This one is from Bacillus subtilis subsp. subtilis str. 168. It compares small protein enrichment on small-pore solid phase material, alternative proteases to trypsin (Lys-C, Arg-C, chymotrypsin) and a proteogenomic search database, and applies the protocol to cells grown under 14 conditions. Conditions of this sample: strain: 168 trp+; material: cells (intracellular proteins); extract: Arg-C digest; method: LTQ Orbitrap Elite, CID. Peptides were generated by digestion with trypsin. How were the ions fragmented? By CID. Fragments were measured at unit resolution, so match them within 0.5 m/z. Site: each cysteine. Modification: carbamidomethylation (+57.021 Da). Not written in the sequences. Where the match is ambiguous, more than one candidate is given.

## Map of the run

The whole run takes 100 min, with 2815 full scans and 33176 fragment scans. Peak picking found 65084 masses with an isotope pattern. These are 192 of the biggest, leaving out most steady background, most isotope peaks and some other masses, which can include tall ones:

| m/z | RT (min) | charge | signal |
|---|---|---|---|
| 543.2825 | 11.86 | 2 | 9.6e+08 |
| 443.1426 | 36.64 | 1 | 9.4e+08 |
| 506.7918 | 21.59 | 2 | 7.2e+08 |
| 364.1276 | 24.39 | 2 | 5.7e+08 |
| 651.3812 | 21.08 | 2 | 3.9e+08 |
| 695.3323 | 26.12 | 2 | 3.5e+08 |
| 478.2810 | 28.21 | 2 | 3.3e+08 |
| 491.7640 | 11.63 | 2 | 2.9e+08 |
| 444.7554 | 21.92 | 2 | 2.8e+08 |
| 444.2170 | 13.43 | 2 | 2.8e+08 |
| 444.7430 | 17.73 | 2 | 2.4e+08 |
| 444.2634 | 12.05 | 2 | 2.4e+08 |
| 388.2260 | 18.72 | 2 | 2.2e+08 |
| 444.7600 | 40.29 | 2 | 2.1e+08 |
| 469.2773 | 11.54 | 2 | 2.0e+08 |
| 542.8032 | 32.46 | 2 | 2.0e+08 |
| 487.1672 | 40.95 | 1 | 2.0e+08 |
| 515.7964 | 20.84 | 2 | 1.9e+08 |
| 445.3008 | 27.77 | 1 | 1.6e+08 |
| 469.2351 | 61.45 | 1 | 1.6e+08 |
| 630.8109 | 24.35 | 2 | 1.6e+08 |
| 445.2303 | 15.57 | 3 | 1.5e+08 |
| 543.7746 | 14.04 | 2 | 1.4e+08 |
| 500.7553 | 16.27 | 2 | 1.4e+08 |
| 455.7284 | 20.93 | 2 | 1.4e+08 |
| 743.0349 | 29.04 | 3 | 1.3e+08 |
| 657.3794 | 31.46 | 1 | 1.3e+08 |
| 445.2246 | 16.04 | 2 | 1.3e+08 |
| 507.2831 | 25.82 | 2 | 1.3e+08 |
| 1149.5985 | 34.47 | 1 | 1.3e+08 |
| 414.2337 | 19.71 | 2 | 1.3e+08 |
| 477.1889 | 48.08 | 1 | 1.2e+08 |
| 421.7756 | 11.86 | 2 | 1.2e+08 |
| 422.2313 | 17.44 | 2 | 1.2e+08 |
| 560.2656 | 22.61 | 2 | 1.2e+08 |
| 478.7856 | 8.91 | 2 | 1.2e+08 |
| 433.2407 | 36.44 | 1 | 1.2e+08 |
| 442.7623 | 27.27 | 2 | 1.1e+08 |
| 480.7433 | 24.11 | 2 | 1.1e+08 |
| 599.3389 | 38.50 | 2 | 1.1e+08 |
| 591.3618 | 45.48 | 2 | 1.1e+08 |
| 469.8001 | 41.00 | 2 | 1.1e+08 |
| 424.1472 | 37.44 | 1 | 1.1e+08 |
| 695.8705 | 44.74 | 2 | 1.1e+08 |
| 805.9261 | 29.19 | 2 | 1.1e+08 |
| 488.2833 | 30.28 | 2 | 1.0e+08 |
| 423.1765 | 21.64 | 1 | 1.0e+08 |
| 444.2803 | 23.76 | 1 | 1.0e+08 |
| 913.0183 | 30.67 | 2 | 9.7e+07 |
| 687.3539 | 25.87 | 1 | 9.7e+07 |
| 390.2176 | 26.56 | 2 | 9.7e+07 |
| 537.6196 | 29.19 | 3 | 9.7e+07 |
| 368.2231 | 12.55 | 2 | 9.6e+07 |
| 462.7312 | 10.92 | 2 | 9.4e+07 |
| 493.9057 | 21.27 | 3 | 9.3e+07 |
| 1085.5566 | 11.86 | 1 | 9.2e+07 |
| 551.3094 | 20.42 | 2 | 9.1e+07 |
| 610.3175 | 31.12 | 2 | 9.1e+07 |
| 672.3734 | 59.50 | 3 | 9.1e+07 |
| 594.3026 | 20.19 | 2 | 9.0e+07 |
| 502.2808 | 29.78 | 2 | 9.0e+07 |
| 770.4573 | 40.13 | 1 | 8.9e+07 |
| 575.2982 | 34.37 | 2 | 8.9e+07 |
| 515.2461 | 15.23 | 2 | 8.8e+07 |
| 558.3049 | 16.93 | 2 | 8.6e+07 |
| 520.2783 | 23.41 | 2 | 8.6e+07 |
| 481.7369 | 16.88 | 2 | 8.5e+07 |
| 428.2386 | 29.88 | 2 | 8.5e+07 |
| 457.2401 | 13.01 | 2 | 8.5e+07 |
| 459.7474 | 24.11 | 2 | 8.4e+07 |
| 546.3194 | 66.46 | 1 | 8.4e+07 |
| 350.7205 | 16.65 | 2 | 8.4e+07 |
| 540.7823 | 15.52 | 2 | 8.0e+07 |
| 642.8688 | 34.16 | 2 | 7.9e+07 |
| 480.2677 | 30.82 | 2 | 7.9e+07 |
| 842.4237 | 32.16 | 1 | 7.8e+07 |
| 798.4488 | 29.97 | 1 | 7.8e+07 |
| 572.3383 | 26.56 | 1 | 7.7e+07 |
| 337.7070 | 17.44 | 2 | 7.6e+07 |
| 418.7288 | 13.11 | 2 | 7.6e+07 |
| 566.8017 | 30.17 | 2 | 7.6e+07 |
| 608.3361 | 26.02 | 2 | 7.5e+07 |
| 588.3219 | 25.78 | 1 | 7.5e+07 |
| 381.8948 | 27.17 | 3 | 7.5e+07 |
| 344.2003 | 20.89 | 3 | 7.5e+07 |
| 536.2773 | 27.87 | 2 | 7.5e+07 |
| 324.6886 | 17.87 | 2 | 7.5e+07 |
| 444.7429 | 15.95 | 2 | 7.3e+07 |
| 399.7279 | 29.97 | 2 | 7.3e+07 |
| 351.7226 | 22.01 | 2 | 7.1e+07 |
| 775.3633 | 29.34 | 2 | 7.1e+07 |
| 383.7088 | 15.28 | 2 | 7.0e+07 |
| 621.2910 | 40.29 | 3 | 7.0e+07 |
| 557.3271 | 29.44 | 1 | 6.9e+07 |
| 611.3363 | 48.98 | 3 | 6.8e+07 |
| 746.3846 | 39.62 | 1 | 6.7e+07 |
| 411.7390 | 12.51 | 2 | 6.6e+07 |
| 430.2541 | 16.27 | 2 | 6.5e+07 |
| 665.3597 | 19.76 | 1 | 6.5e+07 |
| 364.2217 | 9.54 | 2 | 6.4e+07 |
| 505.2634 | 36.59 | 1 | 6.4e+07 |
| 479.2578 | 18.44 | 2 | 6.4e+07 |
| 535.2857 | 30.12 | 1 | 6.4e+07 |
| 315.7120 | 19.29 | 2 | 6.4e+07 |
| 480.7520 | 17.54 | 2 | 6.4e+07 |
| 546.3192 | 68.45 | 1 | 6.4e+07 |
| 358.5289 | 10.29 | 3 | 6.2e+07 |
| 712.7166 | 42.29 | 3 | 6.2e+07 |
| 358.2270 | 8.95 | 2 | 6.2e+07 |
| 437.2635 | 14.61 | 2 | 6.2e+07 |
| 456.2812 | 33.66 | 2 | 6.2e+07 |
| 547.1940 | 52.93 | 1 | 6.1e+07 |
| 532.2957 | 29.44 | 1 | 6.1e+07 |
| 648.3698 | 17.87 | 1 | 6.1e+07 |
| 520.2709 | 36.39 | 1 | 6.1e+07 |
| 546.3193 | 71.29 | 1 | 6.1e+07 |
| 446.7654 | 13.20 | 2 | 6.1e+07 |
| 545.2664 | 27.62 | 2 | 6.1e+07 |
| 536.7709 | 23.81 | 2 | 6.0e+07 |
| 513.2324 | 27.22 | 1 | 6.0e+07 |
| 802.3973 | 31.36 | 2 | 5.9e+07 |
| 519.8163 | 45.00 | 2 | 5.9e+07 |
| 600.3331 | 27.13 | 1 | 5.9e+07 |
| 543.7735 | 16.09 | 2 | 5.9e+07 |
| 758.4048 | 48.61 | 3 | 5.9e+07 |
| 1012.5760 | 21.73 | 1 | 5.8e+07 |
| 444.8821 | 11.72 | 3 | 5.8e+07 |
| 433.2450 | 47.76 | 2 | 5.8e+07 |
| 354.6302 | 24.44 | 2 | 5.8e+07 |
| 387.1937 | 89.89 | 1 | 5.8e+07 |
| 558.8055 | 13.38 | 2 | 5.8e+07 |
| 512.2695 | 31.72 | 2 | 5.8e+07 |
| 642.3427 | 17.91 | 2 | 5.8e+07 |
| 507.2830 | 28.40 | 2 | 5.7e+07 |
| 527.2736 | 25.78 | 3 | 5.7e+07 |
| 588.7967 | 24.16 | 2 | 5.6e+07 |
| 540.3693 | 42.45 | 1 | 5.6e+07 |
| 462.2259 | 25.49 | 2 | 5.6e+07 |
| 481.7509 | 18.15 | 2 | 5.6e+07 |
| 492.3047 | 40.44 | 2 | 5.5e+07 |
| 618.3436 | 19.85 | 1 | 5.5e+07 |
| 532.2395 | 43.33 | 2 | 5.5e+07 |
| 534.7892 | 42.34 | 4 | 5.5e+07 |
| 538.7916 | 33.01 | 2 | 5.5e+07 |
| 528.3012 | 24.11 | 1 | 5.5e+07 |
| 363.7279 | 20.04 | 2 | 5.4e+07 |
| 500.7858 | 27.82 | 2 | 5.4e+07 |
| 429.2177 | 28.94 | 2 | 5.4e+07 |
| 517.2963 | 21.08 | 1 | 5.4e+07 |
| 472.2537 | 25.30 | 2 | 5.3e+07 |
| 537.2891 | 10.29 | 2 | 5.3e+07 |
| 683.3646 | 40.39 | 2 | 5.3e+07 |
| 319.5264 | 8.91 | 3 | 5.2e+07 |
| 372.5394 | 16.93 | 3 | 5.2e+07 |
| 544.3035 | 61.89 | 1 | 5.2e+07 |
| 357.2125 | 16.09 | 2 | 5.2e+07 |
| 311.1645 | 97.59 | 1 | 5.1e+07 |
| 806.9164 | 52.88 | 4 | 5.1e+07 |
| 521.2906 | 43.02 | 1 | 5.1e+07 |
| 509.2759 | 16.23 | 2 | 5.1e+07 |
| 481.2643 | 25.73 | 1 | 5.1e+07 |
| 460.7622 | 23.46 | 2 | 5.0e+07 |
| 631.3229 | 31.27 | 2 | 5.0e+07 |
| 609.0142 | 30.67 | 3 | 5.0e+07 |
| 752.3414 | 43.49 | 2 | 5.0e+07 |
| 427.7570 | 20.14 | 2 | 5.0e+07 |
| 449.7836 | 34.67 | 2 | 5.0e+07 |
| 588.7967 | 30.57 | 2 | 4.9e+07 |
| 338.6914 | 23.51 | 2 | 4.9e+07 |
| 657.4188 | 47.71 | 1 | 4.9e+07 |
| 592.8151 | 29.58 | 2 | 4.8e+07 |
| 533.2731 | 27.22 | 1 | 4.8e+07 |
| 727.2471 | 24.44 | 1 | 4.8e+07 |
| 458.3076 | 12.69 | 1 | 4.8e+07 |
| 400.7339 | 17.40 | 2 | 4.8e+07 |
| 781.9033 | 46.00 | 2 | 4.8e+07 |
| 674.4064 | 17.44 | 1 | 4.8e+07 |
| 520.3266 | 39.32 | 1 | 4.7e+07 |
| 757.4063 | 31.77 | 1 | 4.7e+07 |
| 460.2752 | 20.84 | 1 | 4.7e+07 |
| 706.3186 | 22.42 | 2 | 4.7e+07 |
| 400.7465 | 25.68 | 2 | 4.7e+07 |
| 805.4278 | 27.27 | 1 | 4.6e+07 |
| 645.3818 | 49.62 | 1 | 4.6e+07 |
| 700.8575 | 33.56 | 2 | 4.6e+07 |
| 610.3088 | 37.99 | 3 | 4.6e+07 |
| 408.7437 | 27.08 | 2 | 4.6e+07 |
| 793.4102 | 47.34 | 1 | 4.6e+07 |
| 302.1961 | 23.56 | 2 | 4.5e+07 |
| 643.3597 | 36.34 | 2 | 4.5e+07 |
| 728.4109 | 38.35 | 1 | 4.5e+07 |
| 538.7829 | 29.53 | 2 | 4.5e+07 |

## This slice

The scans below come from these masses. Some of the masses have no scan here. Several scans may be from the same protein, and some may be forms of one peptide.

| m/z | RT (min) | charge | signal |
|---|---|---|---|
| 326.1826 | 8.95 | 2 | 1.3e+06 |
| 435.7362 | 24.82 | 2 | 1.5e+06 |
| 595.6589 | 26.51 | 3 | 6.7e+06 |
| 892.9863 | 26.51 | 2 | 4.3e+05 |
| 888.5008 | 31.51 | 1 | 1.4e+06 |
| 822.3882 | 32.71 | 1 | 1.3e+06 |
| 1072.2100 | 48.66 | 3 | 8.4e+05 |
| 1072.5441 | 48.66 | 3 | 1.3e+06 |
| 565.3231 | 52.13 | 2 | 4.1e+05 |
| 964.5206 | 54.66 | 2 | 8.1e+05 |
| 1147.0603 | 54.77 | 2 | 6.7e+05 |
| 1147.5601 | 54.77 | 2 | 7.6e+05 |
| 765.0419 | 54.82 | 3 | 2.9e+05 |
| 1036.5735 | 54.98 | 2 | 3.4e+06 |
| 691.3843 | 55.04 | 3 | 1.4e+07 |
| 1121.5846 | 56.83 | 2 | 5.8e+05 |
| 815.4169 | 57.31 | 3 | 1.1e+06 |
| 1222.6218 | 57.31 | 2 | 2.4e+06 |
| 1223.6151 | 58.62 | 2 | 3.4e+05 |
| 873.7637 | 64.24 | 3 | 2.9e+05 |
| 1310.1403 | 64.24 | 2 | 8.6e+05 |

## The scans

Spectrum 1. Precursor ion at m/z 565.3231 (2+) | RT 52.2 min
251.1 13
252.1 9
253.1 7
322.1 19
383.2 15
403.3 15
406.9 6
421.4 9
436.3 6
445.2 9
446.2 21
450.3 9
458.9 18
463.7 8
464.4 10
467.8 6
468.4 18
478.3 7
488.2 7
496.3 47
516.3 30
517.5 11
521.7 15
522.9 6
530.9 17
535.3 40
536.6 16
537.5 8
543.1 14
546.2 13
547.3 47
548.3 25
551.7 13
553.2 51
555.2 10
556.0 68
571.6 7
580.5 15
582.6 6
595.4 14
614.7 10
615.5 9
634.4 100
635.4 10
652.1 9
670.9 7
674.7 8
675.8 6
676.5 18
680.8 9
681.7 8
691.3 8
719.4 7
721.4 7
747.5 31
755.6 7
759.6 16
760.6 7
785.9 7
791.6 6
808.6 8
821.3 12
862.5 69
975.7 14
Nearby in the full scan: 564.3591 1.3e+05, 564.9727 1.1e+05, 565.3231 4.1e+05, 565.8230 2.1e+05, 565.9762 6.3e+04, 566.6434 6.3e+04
Hits: {"GPIDIVNVFR": "confident"}
From: Uncharacterized protein YneT (yneT, Q45065)
Assignments:
m/z 322.1: y2 +FR
m/z 421.4: y3 +V
m/z 535.3: y4 +N
m/z 634.4: y5 +V
m/z 747.5: y6 +I
m/z 862.5: y7 +D
m/z 975.7: y8 +I
m/z 383.2: b4
m/z 496.3: b5 +I
m/z 595.4: b6 +V
m/z 808.6: b8 +NV
m/z 403.3: y3-H2O
m/z 478.3: b5-H2O
m/z 691.3: b7-H2O
m/z 791.6: b8-NH3
m/z 556.0: precursor-H2O^2+
m/z 635.4: y5 isotope

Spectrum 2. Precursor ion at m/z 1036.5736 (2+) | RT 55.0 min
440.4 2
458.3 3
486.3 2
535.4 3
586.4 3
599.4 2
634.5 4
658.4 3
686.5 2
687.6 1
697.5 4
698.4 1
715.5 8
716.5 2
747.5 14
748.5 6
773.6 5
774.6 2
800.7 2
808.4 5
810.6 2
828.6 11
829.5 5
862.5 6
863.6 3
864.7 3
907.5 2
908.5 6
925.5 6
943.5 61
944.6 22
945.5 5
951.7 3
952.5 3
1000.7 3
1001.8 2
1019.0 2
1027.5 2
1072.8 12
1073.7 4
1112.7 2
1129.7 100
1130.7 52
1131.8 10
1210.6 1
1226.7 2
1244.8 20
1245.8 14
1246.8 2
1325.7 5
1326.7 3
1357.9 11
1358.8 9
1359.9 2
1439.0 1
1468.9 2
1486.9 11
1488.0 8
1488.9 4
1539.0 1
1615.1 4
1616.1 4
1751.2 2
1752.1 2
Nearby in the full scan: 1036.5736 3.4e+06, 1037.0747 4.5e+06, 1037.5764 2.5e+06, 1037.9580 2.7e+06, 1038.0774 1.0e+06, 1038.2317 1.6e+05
Against scan 1, the neutral mass is about 942.50 Da heavier. Recurring here: that scan's y4, y5, y6 and y7. Shifted by that mass: that scan's b4 to 1325.7 (b13 here), b8 to 1751.2 (b17 here).
Hits: {"AVSSLKEIDGPIDIVNVFR": "confident"}
From: Uncharacterized protein YneT (yneT, Q45065)
Assignments:
m/z 535.4: y4
m/z 634.5: y5 +V
m/z 747.5: y6 +I
m/z 862.5: y7 +D
m/z 1072.8: y9 +PI
m/z 1129.7: y10 +G
m/z 1244.8: y11 +D
m/z 1357.9: y12 +I
m/z 1486.9: y13 +E
m/z 1615.1: y14 +K
m/z 864.7: y15^2+ +L
m/z 951.7: y17^2+ +SS
m/z 458.3: b5
m/z 586.4: b6 +K
m/z 715.5: b7 +E
m/z 828.6: b8 +I
m/z 943.5: b9 +D
m/z 1000.7: b10 +G
m/z 1325.7: b13 +PID
m/z 1751.2: b17
m/z 1112.7: y10-NH3
m/z 1226.7: y11-H2O
m/z 1468.9: y13-H2O
m/z 440.4: b5-H2O
m/z 697.5: b7-H2O
m/z 810.6: b8-H2O
m/z 925.5: b9-H2O
m/z 800.7: a8
m/z 716.5: b7 isotope
m/z 748.5: y6 isotope
m/z 829.5: b8 isotope
m/z 863.6: y7 isotope
m/z 944.6: b9 isotope
m/z 1001.8: b10 isotope
m/z 1073.7: y9 isotope
m/z 1130.7: y10 isotope
m/z 1245.8: y11 isotope
m/z 1326.7: b13 isotope
m/z 1358.8: y12 isotope
m/z 1488.0: y13 isotope
m/z 1616.1: y14 isotope
m/z 1752.1: b17 isotope

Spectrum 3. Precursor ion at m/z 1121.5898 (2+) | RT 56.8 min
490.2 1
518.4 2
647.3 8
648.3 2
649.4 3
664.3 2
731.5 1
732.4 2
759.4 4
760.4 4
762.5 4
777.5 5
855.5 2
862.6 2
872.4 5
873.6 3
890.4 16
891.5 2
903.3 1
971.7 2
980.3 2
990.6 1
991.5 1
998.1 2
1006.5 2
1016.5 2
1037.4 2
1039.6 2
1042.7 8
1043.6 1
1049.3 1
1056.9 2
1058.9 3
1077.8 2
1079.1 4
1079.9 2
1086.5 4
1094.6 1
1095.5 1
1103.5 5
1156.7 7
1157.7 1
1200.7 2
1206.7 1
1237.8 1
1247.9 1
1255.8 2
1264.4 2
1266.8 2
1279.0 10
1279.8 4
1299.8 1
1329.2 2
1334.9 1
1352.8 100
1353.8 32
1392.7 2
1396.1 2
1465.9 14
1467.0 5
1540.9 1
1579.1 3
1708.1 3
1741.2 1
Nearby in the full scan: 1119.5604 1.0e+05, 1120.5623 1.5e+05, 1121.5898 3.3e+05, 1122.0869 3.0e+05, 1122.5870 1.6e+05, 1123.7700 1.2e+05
Hits: {"QDAGYEIIPVNPTIDEALGVK": "fairly confident"}
From: Uncharacterized protein YneT (yneT, Q45065)
Assignments:
m/z 731.5: y7
m/z 1042.7: y10 +PTI
m/z 1156.7: y11 +N
m/z 1352.8: y13 +PV
m/z 1465.9: y14 +I
m/z 1579.1: y15 +I
m/z 1708.1: y16 +E
m/z 777.5: b7
m/z 890.4: b8 +I
m/z 1086.5: b10 +PV
m/z 1200.7: b11 +N
m/z 518.4: b5-NH3
m/z 647.3: b6-NH3
m/z 759.4: b7-H2O
m/z 760.4: b7-NH3
m/z 872.4: b8-H2O
m/z 862.6: a8
m/z 648.3: b6-NH3 isotope
m/z 891.5: b8 isotope
m/z 1043.6: y10 isotope
m/z 1157.7: y11 isotope
m/z 1353.8: y13 isotope
m/z 1467.0: y14 isotope

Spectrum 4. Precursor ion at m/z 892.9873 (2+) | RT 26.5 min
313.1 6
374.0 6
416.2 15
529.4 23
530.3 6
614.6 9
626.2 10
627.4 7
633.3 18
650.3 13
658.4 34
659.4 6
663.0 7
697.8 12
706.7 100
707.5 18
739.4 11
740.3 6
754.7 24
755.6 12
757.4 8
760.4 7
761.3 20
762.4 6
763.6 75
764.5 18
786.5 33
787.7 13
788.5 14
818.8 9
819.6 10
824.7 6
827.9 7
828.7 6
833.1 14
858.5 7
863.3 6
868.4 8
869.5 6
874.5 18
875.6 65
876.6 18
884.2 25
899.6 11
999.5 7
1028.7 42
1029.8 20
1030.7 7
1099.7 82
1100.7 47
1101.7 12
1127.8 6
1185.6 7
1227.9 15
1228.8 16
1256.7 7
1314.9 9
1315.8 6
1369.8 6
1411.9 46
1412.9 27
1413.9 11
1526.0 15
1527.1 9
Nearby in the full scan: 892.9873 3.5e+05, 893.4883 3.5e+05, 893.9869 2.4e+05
Hits: {"MQNPSKAEIKEILQR": "confident"}
From: Uncharacterized protein YneT (yneT, Q45065)
Assignments:
m/z 416.2: y3 +LQR
m/z 529.4: y4 +I
m/z 658.4: y5 +E
m/z 786.5: y6 +K
m/z 899.6: y7 +I
m/z 1028.7: y8 +E
m/z 1099.7: y9 +A
m/z 1227.9: y10 +K
m/z 614.6: y10^2+
m/z 1314.9: y11 +S
m/z 1411.9: y12 +P
m/z 706.7: y12^2+
m/z 1526.0: y13 +N
m/z 763.6: y13^2+
m/z 374.0: b3 +MQN
m/z 757.4: b7
m/z 999.5: b9 +EI
m/z 1127.8: b10 +K
m/z 1256.7: b11 +E
m/z 1369.8: b12 +I
m/z 739.4: b7-H2O
m/z 868.4: b8-H2O
m/z 858.5: a8
m/z 884.2: precursor-H2O^2+
m/z 659.4: y5 isotope
m/z 787.7: y6 isotope
m/z 1029.8: y8 isotope
m/z 1100.7: y9 isotope
m/z 1315.8: y11 isotope
m/z 1412.9: y12 isotope
m/z 1527.1: y13 isotope

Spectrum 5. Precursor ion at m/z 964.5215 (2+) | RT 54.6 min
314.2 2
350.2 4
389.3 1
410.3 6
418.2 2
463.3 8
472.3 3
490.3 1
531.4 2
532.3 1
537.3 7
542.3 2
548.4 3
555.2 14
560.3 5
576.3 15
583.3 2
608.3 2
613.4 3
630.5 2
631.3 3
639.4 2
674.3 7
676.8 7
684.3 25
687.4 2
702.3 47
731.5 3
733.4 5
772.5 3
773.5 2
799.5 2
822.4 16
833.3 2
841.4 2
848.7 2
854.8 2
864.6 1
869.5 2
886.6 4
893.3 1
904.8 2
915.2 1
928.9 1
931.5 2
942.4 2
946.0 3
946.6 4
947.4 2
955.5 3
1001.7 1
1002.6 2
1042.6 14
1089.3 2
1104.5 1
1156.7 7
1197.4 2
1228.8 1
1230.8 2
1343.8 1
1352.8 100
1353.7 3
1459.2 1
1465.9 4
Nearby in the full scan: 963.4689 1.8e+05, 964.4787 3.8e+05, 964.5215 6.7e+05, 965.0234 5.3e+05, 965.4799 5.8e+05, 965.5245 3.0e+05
Relative to scan 3, the neutral mass is about 314.14 Da lighter. Recurring here: scan 3's y7, y10, y11, y13 and y14. Shifted by that mass: scan 3's b7 to 463.3 (b4 here), b8 to 576.3 (b5 here), b10 to 772.5 (b7 here), b11 to 886.6 (b8 here).
Hits: {"GYEIIPVNPTIDEALGVK": "fairly confident"}
From: Uncharacterized protein YneT (yneT, Q45065)
Assignments:
m/z 731.5: y7
m/z 1042.6: y10 +PTI
m/z 1156.7: y11 +N
m/z 1352.8: y13 +PV
m/z 676.8: y13^2+
m/z 1465.9: y14 +I
m/z 733.4: y14^2+
m/z 350.2: b3 +GYE
m/z 463.3: b4 +I
m/z 576.3: b5 +I
m/z 772.5: b7 +PV
m/z 886.6: b8 +N
m/z 869.5: b8-NH3
m/z 548.4: a5
m/z 1353.7: y13 isotope

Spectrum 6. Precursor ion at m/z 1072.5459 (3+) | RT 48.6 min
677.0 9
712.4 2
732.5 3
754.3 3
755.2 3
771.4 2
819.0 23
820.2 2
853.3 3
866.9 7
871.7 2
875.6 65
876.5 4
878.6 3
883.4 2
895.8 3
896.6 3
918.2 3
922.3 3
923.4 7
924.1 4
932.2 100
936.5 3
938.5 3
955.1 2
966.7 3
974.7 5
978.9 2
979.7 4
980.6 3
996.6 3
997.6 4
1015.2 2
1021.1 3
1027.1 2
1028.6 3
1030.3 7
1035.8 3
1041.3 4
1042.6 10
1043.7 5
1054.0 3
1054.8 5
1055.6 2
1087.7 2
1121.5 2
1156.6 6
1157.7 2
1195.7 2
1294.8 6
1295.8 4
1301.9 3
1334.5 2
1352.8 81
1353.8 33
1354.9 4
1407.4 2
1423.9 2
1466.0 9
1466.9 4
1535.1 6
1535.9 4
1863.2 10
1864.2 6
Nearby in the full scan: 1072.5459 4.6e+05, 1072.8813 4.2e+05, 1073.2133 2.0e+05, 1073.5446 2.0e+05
Hits: {"TSHMVSKAMQDAGYEIIPVNPTIDEALGVK via the M+1 peak": "leaning", "TSHMVSKAMQDAGYEIIPVN(deam)PTIDEALGVK": "doubtful"}
From: Uncharacterized protein YneT (yneT, Q45065)
Assignments (best match):
m/z 1042.6: y10
m/z 1156.6: y11 +N
m/z 1352.8: y13 +PV
m/z 677.0: y13^2+
m/z 1466.0: y14 +I
m/z 771.4: b7
m/z 819.0: b15^2+
m/z 875.6: b16^2+ +I
m/z 1863.2: b17 +I
m/z 932.2: b17^2+
m/z 1043.7: y10 isotope
m/z 1157.7: y11 isotope
m/z 1353.8: y13 isotope
m/z 1466.9: y14 isotope
m/z 1864.2: b17 isotope

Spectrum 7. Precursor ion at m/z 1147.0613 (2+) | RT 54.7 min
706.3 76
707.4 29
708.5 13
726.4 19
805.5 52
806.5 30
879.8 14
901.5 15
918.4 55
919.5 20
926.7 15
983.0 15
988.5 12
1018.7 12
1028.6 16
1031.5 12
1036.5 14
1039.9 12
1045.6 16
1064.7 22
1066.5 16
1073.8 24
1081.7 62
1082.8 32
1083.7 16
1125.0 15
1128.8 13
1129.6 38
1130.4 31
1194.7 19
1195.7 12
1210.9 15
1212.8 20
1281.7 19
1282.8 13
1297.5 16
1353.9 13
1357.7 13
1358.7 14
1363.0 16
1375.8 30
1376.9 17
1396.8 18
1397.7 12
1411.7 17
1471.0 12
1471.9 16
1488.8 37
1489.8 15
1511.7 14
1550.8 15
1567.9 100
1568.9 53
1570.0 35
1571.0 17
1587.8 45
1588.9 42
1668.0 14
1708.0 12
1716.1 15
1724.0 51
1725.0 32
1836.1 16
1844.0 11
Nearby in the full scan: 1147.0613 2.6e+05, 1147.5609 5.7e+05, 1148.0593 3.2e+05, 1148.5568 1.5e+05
Hits: {"GSALLQGVGNDAEYIVKQMNGE": "confident"}
From: Uncharacterized oxidoreductase CzcO (czcO, O07085)
Assignments:
m/z 706.3: y6
m/z 805.5: y7 +V
m/z 918.4: y8 +I
m/z 1081.7: y9 +Y
m/z 1210.9: y10 +E
m/z 1281.7: y11 +A
m/z 1396.8: y12 +D
m/z 1567.9: y14 +GN
m/z 1724.0: y16 +GV
m/z 926.7: y17^2+ +Q
m/z 983.0: y18^2+ +L
m/z 1039.9: y19^2+ +L
m/z 726.4: b8
m/z 1212.8: b13
m/z 1375.8: b14 +Y
m/z 1488.8: b15 +I
m/z 1587.8: b16 +V
m/z 1716.1: b17 +K
m/z 1844.0: b18 +Q
m/z 1073.8: b21^2+ +MNG
m/z 901.5: y8-NH3
m/z 1550.8: y14-NH3
m/z 1194.7: b13-H2O
m/z 1357.7: b14-H2O
m/z 1358.7: b14-NH3
m/z 1471.9: b15-NH3
m/z 707.4: y6 isotope
m/z 806.5: y7 isotope
m/z 919.5: y8 isotope
m/z 1082.8: y9 isotope
m/z 1282.8: y11 isotope
m/z 1376.9: b14 isotope
m/z 1397.7: y12 isotope
m/z 1489.8: b15 isotope
m/z 1568.9: y14 isotope
m/z 1588.9: b16 isotope
m/z 1725.0: y16 isotope

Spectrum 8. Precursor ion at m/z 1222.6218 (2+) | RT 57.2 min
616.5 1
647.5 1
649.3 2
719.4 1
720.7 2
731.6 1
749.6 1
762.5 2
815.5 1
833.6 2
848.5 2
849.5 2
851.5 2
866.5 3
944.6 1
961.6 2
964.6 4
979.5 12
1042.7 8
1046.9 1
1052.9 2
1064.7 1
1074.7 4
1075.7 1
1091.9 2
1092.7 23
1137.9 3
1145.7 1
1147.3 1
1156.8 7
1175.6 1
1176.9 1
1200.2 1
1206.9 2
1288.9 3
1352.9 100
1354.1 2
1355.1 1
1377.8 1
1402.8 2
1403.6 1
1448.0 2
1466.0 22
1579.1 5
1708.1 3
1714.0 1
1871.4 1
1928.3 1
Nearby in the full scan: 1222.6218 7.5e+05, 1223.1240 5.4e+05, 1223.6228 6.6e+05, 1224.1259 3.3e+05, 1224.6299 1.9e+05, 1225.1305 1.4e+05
Compared with scan 3, this peptide measures about 202.06 Da heavier. Shared peaks include scan 3's y7, y10, y11, y13, y14, y15 and y16. Shifted by that mass: that scan's b7 to 979.5 (b9 here), b8 to 1092.7 (b10 here), b10 to 1288.9 (b12 here), b11 to 1402.8 (b13 here).
Hits: {"AMQDAGYEIIPVNPTIDEALGVK": "fairly confident"}
From: Uncharacterized protein YneT (yneT, Q45065)
Assignments:
m/z 616.5: y6
m/z 731.6: y7 +D
m/z 1042.7: y10 +PTI
m/z 1156.8: y11 +N
m/z 1352.9: y13 +PV
m/z 1466.0: y14 +I
m/z 1579.1: y15 +I
m/z 1708.1: y16 +E
m/z 964.6: y18^2+ +GY
m/z 866.5: b8
m/z 979.5: b9 +I
m/z 1092.7: b10 +I
m/z 1288.9: b12 +PV
m/z 1402.8: b13 +N
m/z 1714.0: b16 +PTI
m/z 1074.7: b10-H2O
m/z 1403.6: b13 isotope

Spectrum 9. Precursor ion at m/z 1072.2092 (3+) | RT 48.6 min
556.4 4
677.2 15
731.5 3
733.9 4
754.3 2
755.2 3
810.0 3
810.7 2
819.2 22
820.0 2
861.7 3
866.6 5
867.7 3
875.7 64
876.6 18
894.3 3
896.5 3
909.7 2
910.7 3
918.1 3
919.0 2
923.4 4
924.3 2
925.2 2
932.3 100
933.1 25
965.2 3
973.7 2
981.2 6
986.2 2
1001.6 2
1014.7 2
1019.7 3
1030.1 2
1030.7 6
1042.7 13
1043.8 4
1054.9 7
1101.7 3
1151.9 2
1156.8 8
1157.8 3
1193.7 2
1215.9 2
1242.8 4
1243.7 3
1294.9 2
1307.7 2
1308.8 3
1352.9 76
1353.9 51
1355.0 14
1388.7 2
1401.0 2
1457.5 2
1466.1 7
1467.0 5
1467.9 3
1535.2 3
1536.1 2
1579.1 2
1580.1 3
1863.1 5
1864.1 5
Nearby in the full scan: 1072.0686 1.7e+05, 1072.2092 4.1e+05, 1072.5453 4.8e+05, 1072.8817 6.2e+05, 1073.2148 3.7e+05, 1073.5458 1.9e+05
Relative to scan 8, the neutral mass is about 770.38 Da heavier. The peaks in common include scan 8's y7, y10, y11, y13, y14 and y15. Shifted by that mass: that scan's b10 to 1863.1 (b17 here).
Hits: {"TSHMVSKAMQDAGYEIIPVNPTIDEALGVK": "fairly confident"}
From: Uncharacterized protein YneT (yneT, Q45065)
Assignments:
m/z 731.5: y7
m/z 1042.7: y10 +PTI
m/z 1156.8: y11 +N
m/z 1352.9: y13 +PV
m/z 677.2: y13^2+
m/z 1466.1: y14 +I
m/z 1579.1: y15 +I
m/z 556.4: b5
m/z 973.7: b9
m/z 1101.7: b10 +Q
m/z 819.2: b15^2+
m/z 875.7: b16^2+ +I
m/z 1863.1: b17 +I
m/z 932.3: b17^2+
m/z 1030.1: b19^2+ +PV
m/z 1242.8: b23^2+
m/z 810.0: b15-H2O^2+
m/z 1043.8: y10 isotope
m/z 1157.8: y11 isotope
m/z 1353.9: y13 isotope
m/z 1467.0: y14 isotope
m/z 1864.1: b17 isotope

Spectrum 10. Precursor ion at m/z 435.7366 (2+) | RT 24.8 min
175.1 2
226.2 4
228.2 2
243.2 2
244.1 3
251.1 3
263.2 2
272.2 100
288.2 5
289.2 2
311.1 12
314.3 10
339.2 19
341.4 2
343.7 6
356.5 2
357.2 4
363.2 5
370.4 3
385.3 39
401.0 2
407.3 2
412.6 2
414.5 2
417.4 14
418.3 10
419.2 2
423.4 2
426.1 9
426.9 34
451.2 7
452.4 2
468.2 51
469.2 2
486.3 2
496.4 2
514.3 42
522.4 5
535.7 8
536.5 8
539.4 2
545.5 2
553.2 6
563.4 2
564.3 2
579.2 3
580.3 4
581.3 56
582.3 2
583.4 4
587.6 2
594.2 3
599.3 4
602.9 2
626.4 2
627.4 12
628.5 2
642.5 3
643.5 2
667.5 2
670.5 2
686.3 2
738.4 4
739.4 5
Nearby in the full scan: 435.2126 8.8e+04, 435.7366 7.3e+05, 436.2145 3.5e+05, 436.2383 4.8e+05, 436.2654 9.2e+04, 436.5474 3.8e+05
Hits: {"ENIEIPR": "fairly confident"}
From: S-adenosylmethionine decarboxylase proenzyme (speH, O34426)
Assignments:
m/z 175.1: y1 +R
m/z 272.2: y2 +P
m/z 385.3: y3 +I
m/z 514.3: y4 +E
m/z 627.4: y5 +I
m/z 314.3: y5^2+
m/z 244.1: b2 +EN
m/z 357.2: b3 +I
m/z 486.3: b4 +E
m/z 599.3: b5 +I
m/z 496.4: y4-H2O
m/z 226.2: b2-H2O
m/z 339.2: b3-H2O
m/z 468.2: b4-H2O
m/z 581.3: b5-H2O
m/z 426.9: precursor-H2O^2+
m/z 628.5: y5 isotope

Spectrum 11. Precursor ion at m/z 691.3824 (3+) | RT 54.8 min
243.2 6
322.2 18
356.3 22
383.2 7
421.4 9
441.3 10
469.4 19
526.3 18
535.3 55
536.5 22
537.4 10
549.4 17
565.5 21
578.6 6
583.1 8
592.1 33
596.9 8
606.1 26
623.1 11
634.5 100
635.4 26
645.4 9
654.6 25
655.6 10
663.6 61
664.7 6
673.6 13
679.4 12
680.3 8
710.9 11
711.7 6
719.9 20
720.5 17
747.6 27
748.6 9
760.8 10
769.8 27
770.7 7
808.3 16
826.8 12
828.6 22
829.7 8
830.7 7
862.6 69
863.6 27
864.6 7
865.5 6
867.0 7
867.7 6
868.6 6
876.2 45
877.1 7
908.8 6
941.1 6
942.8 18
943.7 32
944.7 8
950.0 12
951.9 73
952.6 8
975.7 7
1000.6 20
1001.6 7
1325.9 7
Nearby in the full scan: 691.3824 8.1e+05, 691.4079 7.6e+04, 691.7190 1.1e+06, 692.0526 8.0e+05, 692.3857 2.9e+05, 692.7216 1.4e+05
Same neutral mass as scan 2, in a different charge state and at about the same time. The peaks in common include that scan's b9, b10, b13, y4, y5, y6, y7 and y17^2+.
Hits: {"AVSSLKEIDGPIDIVNVFR": "confident"}
From: Uncharacterized protein YneT (yneT, Q45065)
Assignments:
m/z 322.2: y2 +FR
m/z 421.4: y3 +V
m/z 535.3: y4 +N
m/z 634.5: y5 +V
m/z 747.6: y6 +I
m/z 862.6: y7 +D
m/z 975.7: y8 +I
m/z 565.5: y10^2+ +GP
m/z 623.1: y11^2+ +D
m/z 679.4: y12^2+ +I
m/z 808.3: y14^2+ +KE
m/z 951.9: y17^2+ +SSL
m/z 828.6: b8
m/z 943.7: b9 +D
m/z 1000.6: b10 +G
m/z 549.4: b11^2+ +P
m/z 1325.9: b13 +ID
m/z 663.6: b13^2+
m/z 719.9: b14^2+ +I
m/z 769.8: b15^2+ +V
m/z 826.8: b16^2+ +N
m/z 876.2: b17^2+ +V
m/z 950.0: b18^2+ +F
m/z 942.8: y17-H2O^2+
m/z 596.9: b12-H2O^2+
m/z 654.6: b13-H2O^2+
m/z 710.9: b14-H2O^2+
m/z 867.0: b17-H2O^2+
m/z 606.1: b12^2+ or y16^3+
m/z 536.5: y4 isotope
m/z 635.4: y5 isotope
m/z 748.6: y6 isotope
m/z 829.7: b8 isotope
m/z 863.6: y7 isotope
m/z 944.7: b9 isotope
m/z 1001.6: b10 isotope

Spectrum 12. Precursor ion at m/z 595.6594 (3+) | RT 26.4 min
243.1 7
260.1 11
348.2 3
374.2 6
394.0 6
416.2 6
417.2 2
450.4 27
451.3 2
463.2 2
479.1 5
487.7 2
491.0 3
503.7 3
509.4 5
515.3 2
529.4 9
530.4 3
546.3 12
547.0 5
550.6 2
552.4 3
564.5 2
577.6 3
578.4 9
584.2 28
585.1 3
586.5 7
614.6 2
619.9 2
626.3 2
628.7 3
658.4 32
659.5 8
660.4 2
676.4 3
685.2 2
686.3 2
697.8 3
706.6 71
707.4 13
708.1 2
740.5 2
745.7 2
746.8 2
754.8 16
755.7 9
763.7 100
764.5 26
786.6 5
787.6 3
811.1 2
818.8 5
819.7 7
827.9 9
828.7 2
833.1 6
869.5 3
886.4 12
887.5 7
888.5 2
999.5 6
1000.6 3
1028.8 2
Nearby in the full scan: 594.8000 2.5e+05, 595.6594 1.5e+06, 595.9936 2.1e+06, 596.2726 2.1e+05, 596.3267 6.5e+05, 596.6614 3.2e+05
The same neutral mass as scan 4, at another charge and at about the same time. The peaks in common include that scan's y3, y4, y5, y6, y8, y10^2+, y12^2+ and y13^2+.
Hits: {"MQNPSKAEIKEILQR": "confident"}
From: Uncharacterized protein YneT (yneT, Q45065)
Assignments:
m/z 416.2: y3 +LQR
m/z 529.4: y4 +I
m/z 658.4: y5 +E
m/z 786.6: y6 +K
m/z 450.4: y7^2+ +I
m/z 1028.8: y8 +E
m/z 614.6: y10^2+ +KA
m/z 706.6: y12^2+ +PS
m/z 763.7: y13^2+ +N
m/z 827.9: y14^2+ +Q
m/z 260.1: b2 +MQ
m/z 374.2: b3 +N
m/z 686.3: b6 +PSK
m/z 886.4: b8 +AE
m/z 999.5: b9 +I
m/z 564.5: b10^2+ +K
m/z 243.1: b2-NH3
m/z 546.3: y14-H2O^3+ or y14-NH3^3+
m/z 417.2: y3 isotope
m/z 530.4: y4 isotope
m/z 659.5: y5 isotope
m/z 787.6: y6 isotope
m/z 887.5: b8 isotope
m/z 1000.6: b9 isotope

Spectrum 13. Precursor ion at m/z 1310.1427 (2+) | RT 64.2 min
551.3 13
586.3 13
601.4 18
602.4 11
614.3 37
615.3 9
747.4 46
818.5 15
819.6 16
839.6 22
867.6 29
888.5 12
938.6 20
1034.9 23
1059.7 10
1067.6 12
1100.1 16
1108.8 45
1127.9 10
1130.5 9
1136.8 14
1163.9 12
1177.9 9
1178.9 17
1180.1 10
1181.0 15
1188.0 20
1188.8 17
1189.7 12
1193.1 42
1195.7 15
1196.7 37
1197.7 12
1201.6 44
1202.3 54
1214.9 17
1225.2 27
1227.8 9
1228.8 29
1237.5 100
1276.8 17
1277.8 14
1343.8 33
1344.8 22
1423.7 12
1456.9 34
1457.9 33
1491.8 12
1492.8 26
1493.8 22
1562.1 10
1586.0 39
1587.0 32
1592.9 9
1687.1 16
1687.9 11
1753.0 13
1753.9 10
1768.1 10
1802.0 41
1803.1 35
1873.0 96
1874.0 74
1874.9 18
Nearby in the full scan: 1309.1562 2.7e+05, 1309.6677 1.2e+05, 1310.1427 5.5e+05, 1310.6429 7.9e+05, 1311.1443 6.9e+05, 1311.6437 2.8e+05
Hits: {"RSEQLPGVAEEFLETDAPVFWAQ": "confident"}
From: Uncharacterized protein YneT (yneT, Q45065)
Assignments:
m/z 551.3: y4
m/z 747.4: y6 +PV
m/z 818.5: y7 +A
m/z 1276.8: y11
m/z 1423.7: y12 +F
m/z 1753.0: y15 +AEE
m/z 614.3: b5
m/z 867.6: b8 +PGV
m/z 938.6: b9 +A
m/z 1067.6: b10 +E
m/z 1196.7: b11 +E
m/z 1343.8: b12 +F
m/z 1456.9: b13 +L
m/z 1586.0: b14 +E
m/z 1687.1: b15 +T
m/z 1802.0: b16 +D
m/z 1873.0: b17 +A
m/z 1108.8: b20^2+ +PVF
m/z 1237.5: b22^2+ +WA
m/z 839.6: a8
m/z 615.3: b5 isotope
m/z 1197.7: b11 isotope
m/z 1277.8: y11 isotope
m/z 1344.8: b12 isotope
m/z 1457.9: b13 isotope
m/z 1587.0: b14 isotope
m/z 1687.9: b15 isotope
m/z 1753.9: y15 isotope
m/z 1803.1: b16 isotope
m/z 1874.0: b17 isotope

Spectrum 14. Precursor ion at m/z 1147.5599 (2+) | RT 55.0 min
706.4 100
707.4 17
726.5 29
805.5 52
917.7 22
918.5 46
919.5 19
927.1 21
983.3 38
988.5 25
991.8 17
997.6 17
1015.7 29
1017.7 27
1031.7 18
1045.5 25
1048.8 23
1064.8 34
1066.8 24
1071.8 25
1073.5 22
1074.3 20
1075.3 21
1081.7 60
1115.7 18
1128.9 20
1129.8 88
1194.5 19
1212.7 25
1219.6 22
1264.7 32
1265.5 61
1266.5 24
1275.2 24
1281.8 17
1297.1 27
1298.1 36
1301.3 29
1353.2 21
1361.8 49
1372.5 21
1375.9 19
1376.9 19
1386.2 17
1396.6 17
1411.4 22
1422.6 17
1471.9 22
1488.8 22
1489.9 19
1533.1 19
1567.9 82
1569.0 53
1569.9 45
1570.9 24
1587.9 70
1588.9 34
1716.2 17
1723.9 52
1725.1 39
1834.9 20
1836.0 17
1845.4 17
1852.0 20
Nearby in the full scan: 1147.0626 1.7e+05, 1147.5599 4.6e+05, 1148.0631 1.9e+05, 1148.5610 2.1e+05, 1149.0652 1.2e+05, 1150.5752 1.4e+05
Hits: {"GSALLQGVGNDAEYIVKQMNGE via the M+1 peak": "confident"}
From: Uncharacterized oxidoreductase CzcO (czcO, O07085)
Assignments:
m/z 706.4: y6
m/z 805.5: y7 +V
m/z 918.5: y8 +I
m/z 1081.7: y9 +Y
m/z 1281.8: y11 +AE
m/z 1567.9: y14 +GND
m/z 1723.9: y16 +GV
m/z 1852.0: y17 +Q
m/z 983.3: y18^2+ +L
m/z 1075.3: y20^2+ +AL
m/z 726.5: b8
m/z 1212.7: b13
m/z 1375.9: b14 +Y
m/z 1488.8: b15 +I
m/z 1587.9: b16 +V
m/z 1264.7: y11-NH3
m/z 1834.9: y17-NH3
m/z 707.4: y6 isotope
m/z 919.5: y8 isotope
m/z 1376.9: b14 isotope
m/z 1489.9: b15 isotope
m/z 1569.0: y14 isotope
m/z 1588.9: b16 isotope
m/z 1725.1: y16 isotope
m/z 1836.0: y17-NH3 isotope

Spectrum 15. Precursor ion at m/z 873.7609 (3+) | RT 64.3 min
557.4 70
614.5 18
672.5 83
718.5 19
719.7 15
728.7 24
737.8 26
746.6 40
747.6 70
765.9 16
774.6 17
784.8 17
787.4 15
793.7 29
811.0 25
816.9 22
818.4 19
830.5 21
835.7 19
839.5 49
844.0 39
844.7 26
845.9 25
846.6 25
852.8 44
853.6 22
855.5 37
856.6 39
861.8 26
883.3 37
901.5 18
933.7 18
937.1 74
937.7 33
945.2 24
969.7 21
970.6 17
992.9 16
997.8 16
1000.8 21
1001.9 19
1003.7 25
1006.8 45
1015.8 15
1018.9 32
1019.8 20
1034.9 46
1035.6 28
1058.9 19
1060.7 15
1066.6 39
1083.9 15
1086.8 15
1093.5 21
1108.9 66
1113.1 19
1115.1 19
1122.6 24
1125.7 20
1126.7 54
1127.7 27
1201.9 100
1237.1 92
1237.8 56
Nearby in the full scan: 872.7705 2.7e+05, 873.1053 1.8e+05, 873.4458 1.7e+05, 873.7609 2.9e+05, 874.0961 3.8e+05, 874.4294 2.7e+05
Same neutral mass as scan 13, in a different charge state and at about the same time. Recurring here: that scan's b5, b20^2+, b22^2+, y6 and y7.
Hits: {"RSEQLPGVAEEFLETDAPVFWAQ": "fairly confident"}
From: Uncharacterized protein YneT (yneT, Q45065)
Assignments:
m/z 747.6: y6
m/z 818.4: y7 +A
m/z 614.5: b5
m/z 672.5: b12^2+
m/z 793.7: b14^2+ +LE
m/z 844.0: b15^2+ +T
m/z 901.5: b16^2+ +D
m/z 937.1: b17^2+ +A
m/z 1034.9: b19^2+ +PV
m/z 1108.9: b20^2+ +F
m/z 1201.9: b21^2+ +W
m/z 1237.1: b22^2+ +A

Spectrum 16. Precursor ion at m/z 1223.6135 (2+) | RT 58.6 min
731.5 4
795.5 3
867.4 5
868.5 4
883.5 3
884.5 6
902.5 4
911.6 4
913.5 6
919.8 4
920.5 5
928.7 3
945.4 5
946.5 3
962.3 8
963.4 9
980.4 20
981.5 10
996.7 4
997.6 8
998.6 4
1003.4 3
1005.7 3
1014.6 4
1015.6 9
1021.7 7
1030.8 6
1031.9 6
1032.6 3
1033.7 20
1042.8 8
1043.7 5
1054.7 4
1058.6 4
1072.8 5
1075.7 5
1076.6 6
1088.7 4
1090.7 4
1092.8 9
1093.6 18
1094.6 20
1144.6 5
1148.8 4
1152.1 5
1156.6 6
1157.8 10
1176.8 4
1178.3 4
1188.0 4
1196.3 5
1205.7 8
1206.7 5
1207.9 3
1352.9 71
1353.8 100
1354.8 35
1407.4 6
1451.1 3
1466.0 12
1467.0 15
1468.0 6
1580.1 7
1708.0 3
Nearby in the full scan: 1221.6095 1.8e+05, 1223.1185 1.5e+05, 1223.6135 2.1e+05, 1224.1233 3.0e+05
Hits: {"AMQ(deam)DAGYEIIPVNPTIDEALGVK via the M+1 peak": "leaning", "AMQ(deam)DAGYEIIPVN(deam)PTIDEALGVK": "doubtful"}
From: Uncharacterized protein YneT (yneT, Q45065)
Assignments (best match):
m/z 731.5: y7
m/z 1042.8: y10 +PTI
m/z 1352.9: y13 +PVN
m/z 1466.0: y14 +I
m/z 1708.0: y16 +EI
m/z 867.4: b8
m/z 980.4: b9 +I
m/z 1093.6: b10 +I
m/z 962.3: b9-H2O
m/z 963.4: b9-NH3
m/z 1075.7: b10-H2O
m/z 1076.6: b10-NH3
m/z 868.5: b8 isotope
m/z 981.5: b9 isotope
m/z 1043.7: y10 isotope

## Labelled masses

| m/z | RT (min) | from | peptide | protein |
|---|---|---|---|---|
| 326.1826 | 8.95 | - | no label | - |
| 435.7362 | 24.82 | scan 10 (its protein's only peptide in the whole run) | ENIEIPR | speH (rests on one peptide) |
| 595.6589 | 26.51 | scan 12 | MQNPSKAEIKEILQR | yneT |
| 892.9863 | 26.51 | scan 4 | MQNPSKAEIKEILQR | yneT |
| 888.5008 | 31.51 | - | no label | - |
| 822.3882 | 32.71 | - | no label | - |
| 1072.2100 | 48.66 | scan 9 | TSHMVSKAMQDAGYEIIPVNPTIDEALGVK | yneT |
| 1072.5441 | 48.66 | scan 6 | TSHMVSKAMQDAGYEIIPVNPTIDEALGVK via the M+1 peak (uncertain) | yneT |
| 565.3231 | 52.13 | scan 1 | GPIDIVNVFR | yneT |
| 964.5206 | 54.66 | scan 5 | GYEIIPVNPTIDEALGVK | yneT |
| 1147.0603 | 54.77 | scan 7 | GSALLQGVGNDAEYIVKQMNGE | czcO |
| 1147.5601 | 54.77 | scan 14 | GSALLQGVGNDAEYIVKQMNGE via the M+1 peak | czcO |
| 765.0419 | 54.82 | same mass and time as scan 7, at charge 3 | GSALLQGVGNDAEYIVKQMNGE | czcO |
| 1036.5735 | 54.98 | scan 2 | AVSSLKEIDGPIDIVNVFR | yneT |
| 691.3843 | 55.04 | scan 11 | AVSSLKEIDGPIDIVNVFR | yneT |
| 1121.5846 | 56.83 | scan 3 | QDAGYEIIPVNPTIDEALGVK | yneT |
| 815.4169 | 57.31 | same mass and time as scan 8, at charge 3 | AMQDAGYEIIPVNPTIDEALGVK | yneT |
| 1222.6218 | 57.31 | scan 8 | AMQDAGYEIIPVNPTIDEALGVK | yneT |
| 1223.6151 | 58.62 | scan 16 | AMQ(deam)DAGYEIIPVNPTIDEALGVK via the M+1 peak (uncertain) | yneT |
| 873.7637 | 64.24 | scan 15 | RSEQLPGVAEEFLETDAPVFWAQ | yneT |
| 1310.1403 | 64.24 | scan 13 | RSEQLPGVAEEFLETDAPVFWAQ | yneT |

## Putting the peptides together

- Scans 1, 2, 3, 4, 5, 6, 8, 9, 11, 12, 13, 15 and 16: 8 peptides of Uncharacterized protein YneT (yneT, Q45065). These scans cover residues 1-15 and 31-102 of its 135 residues.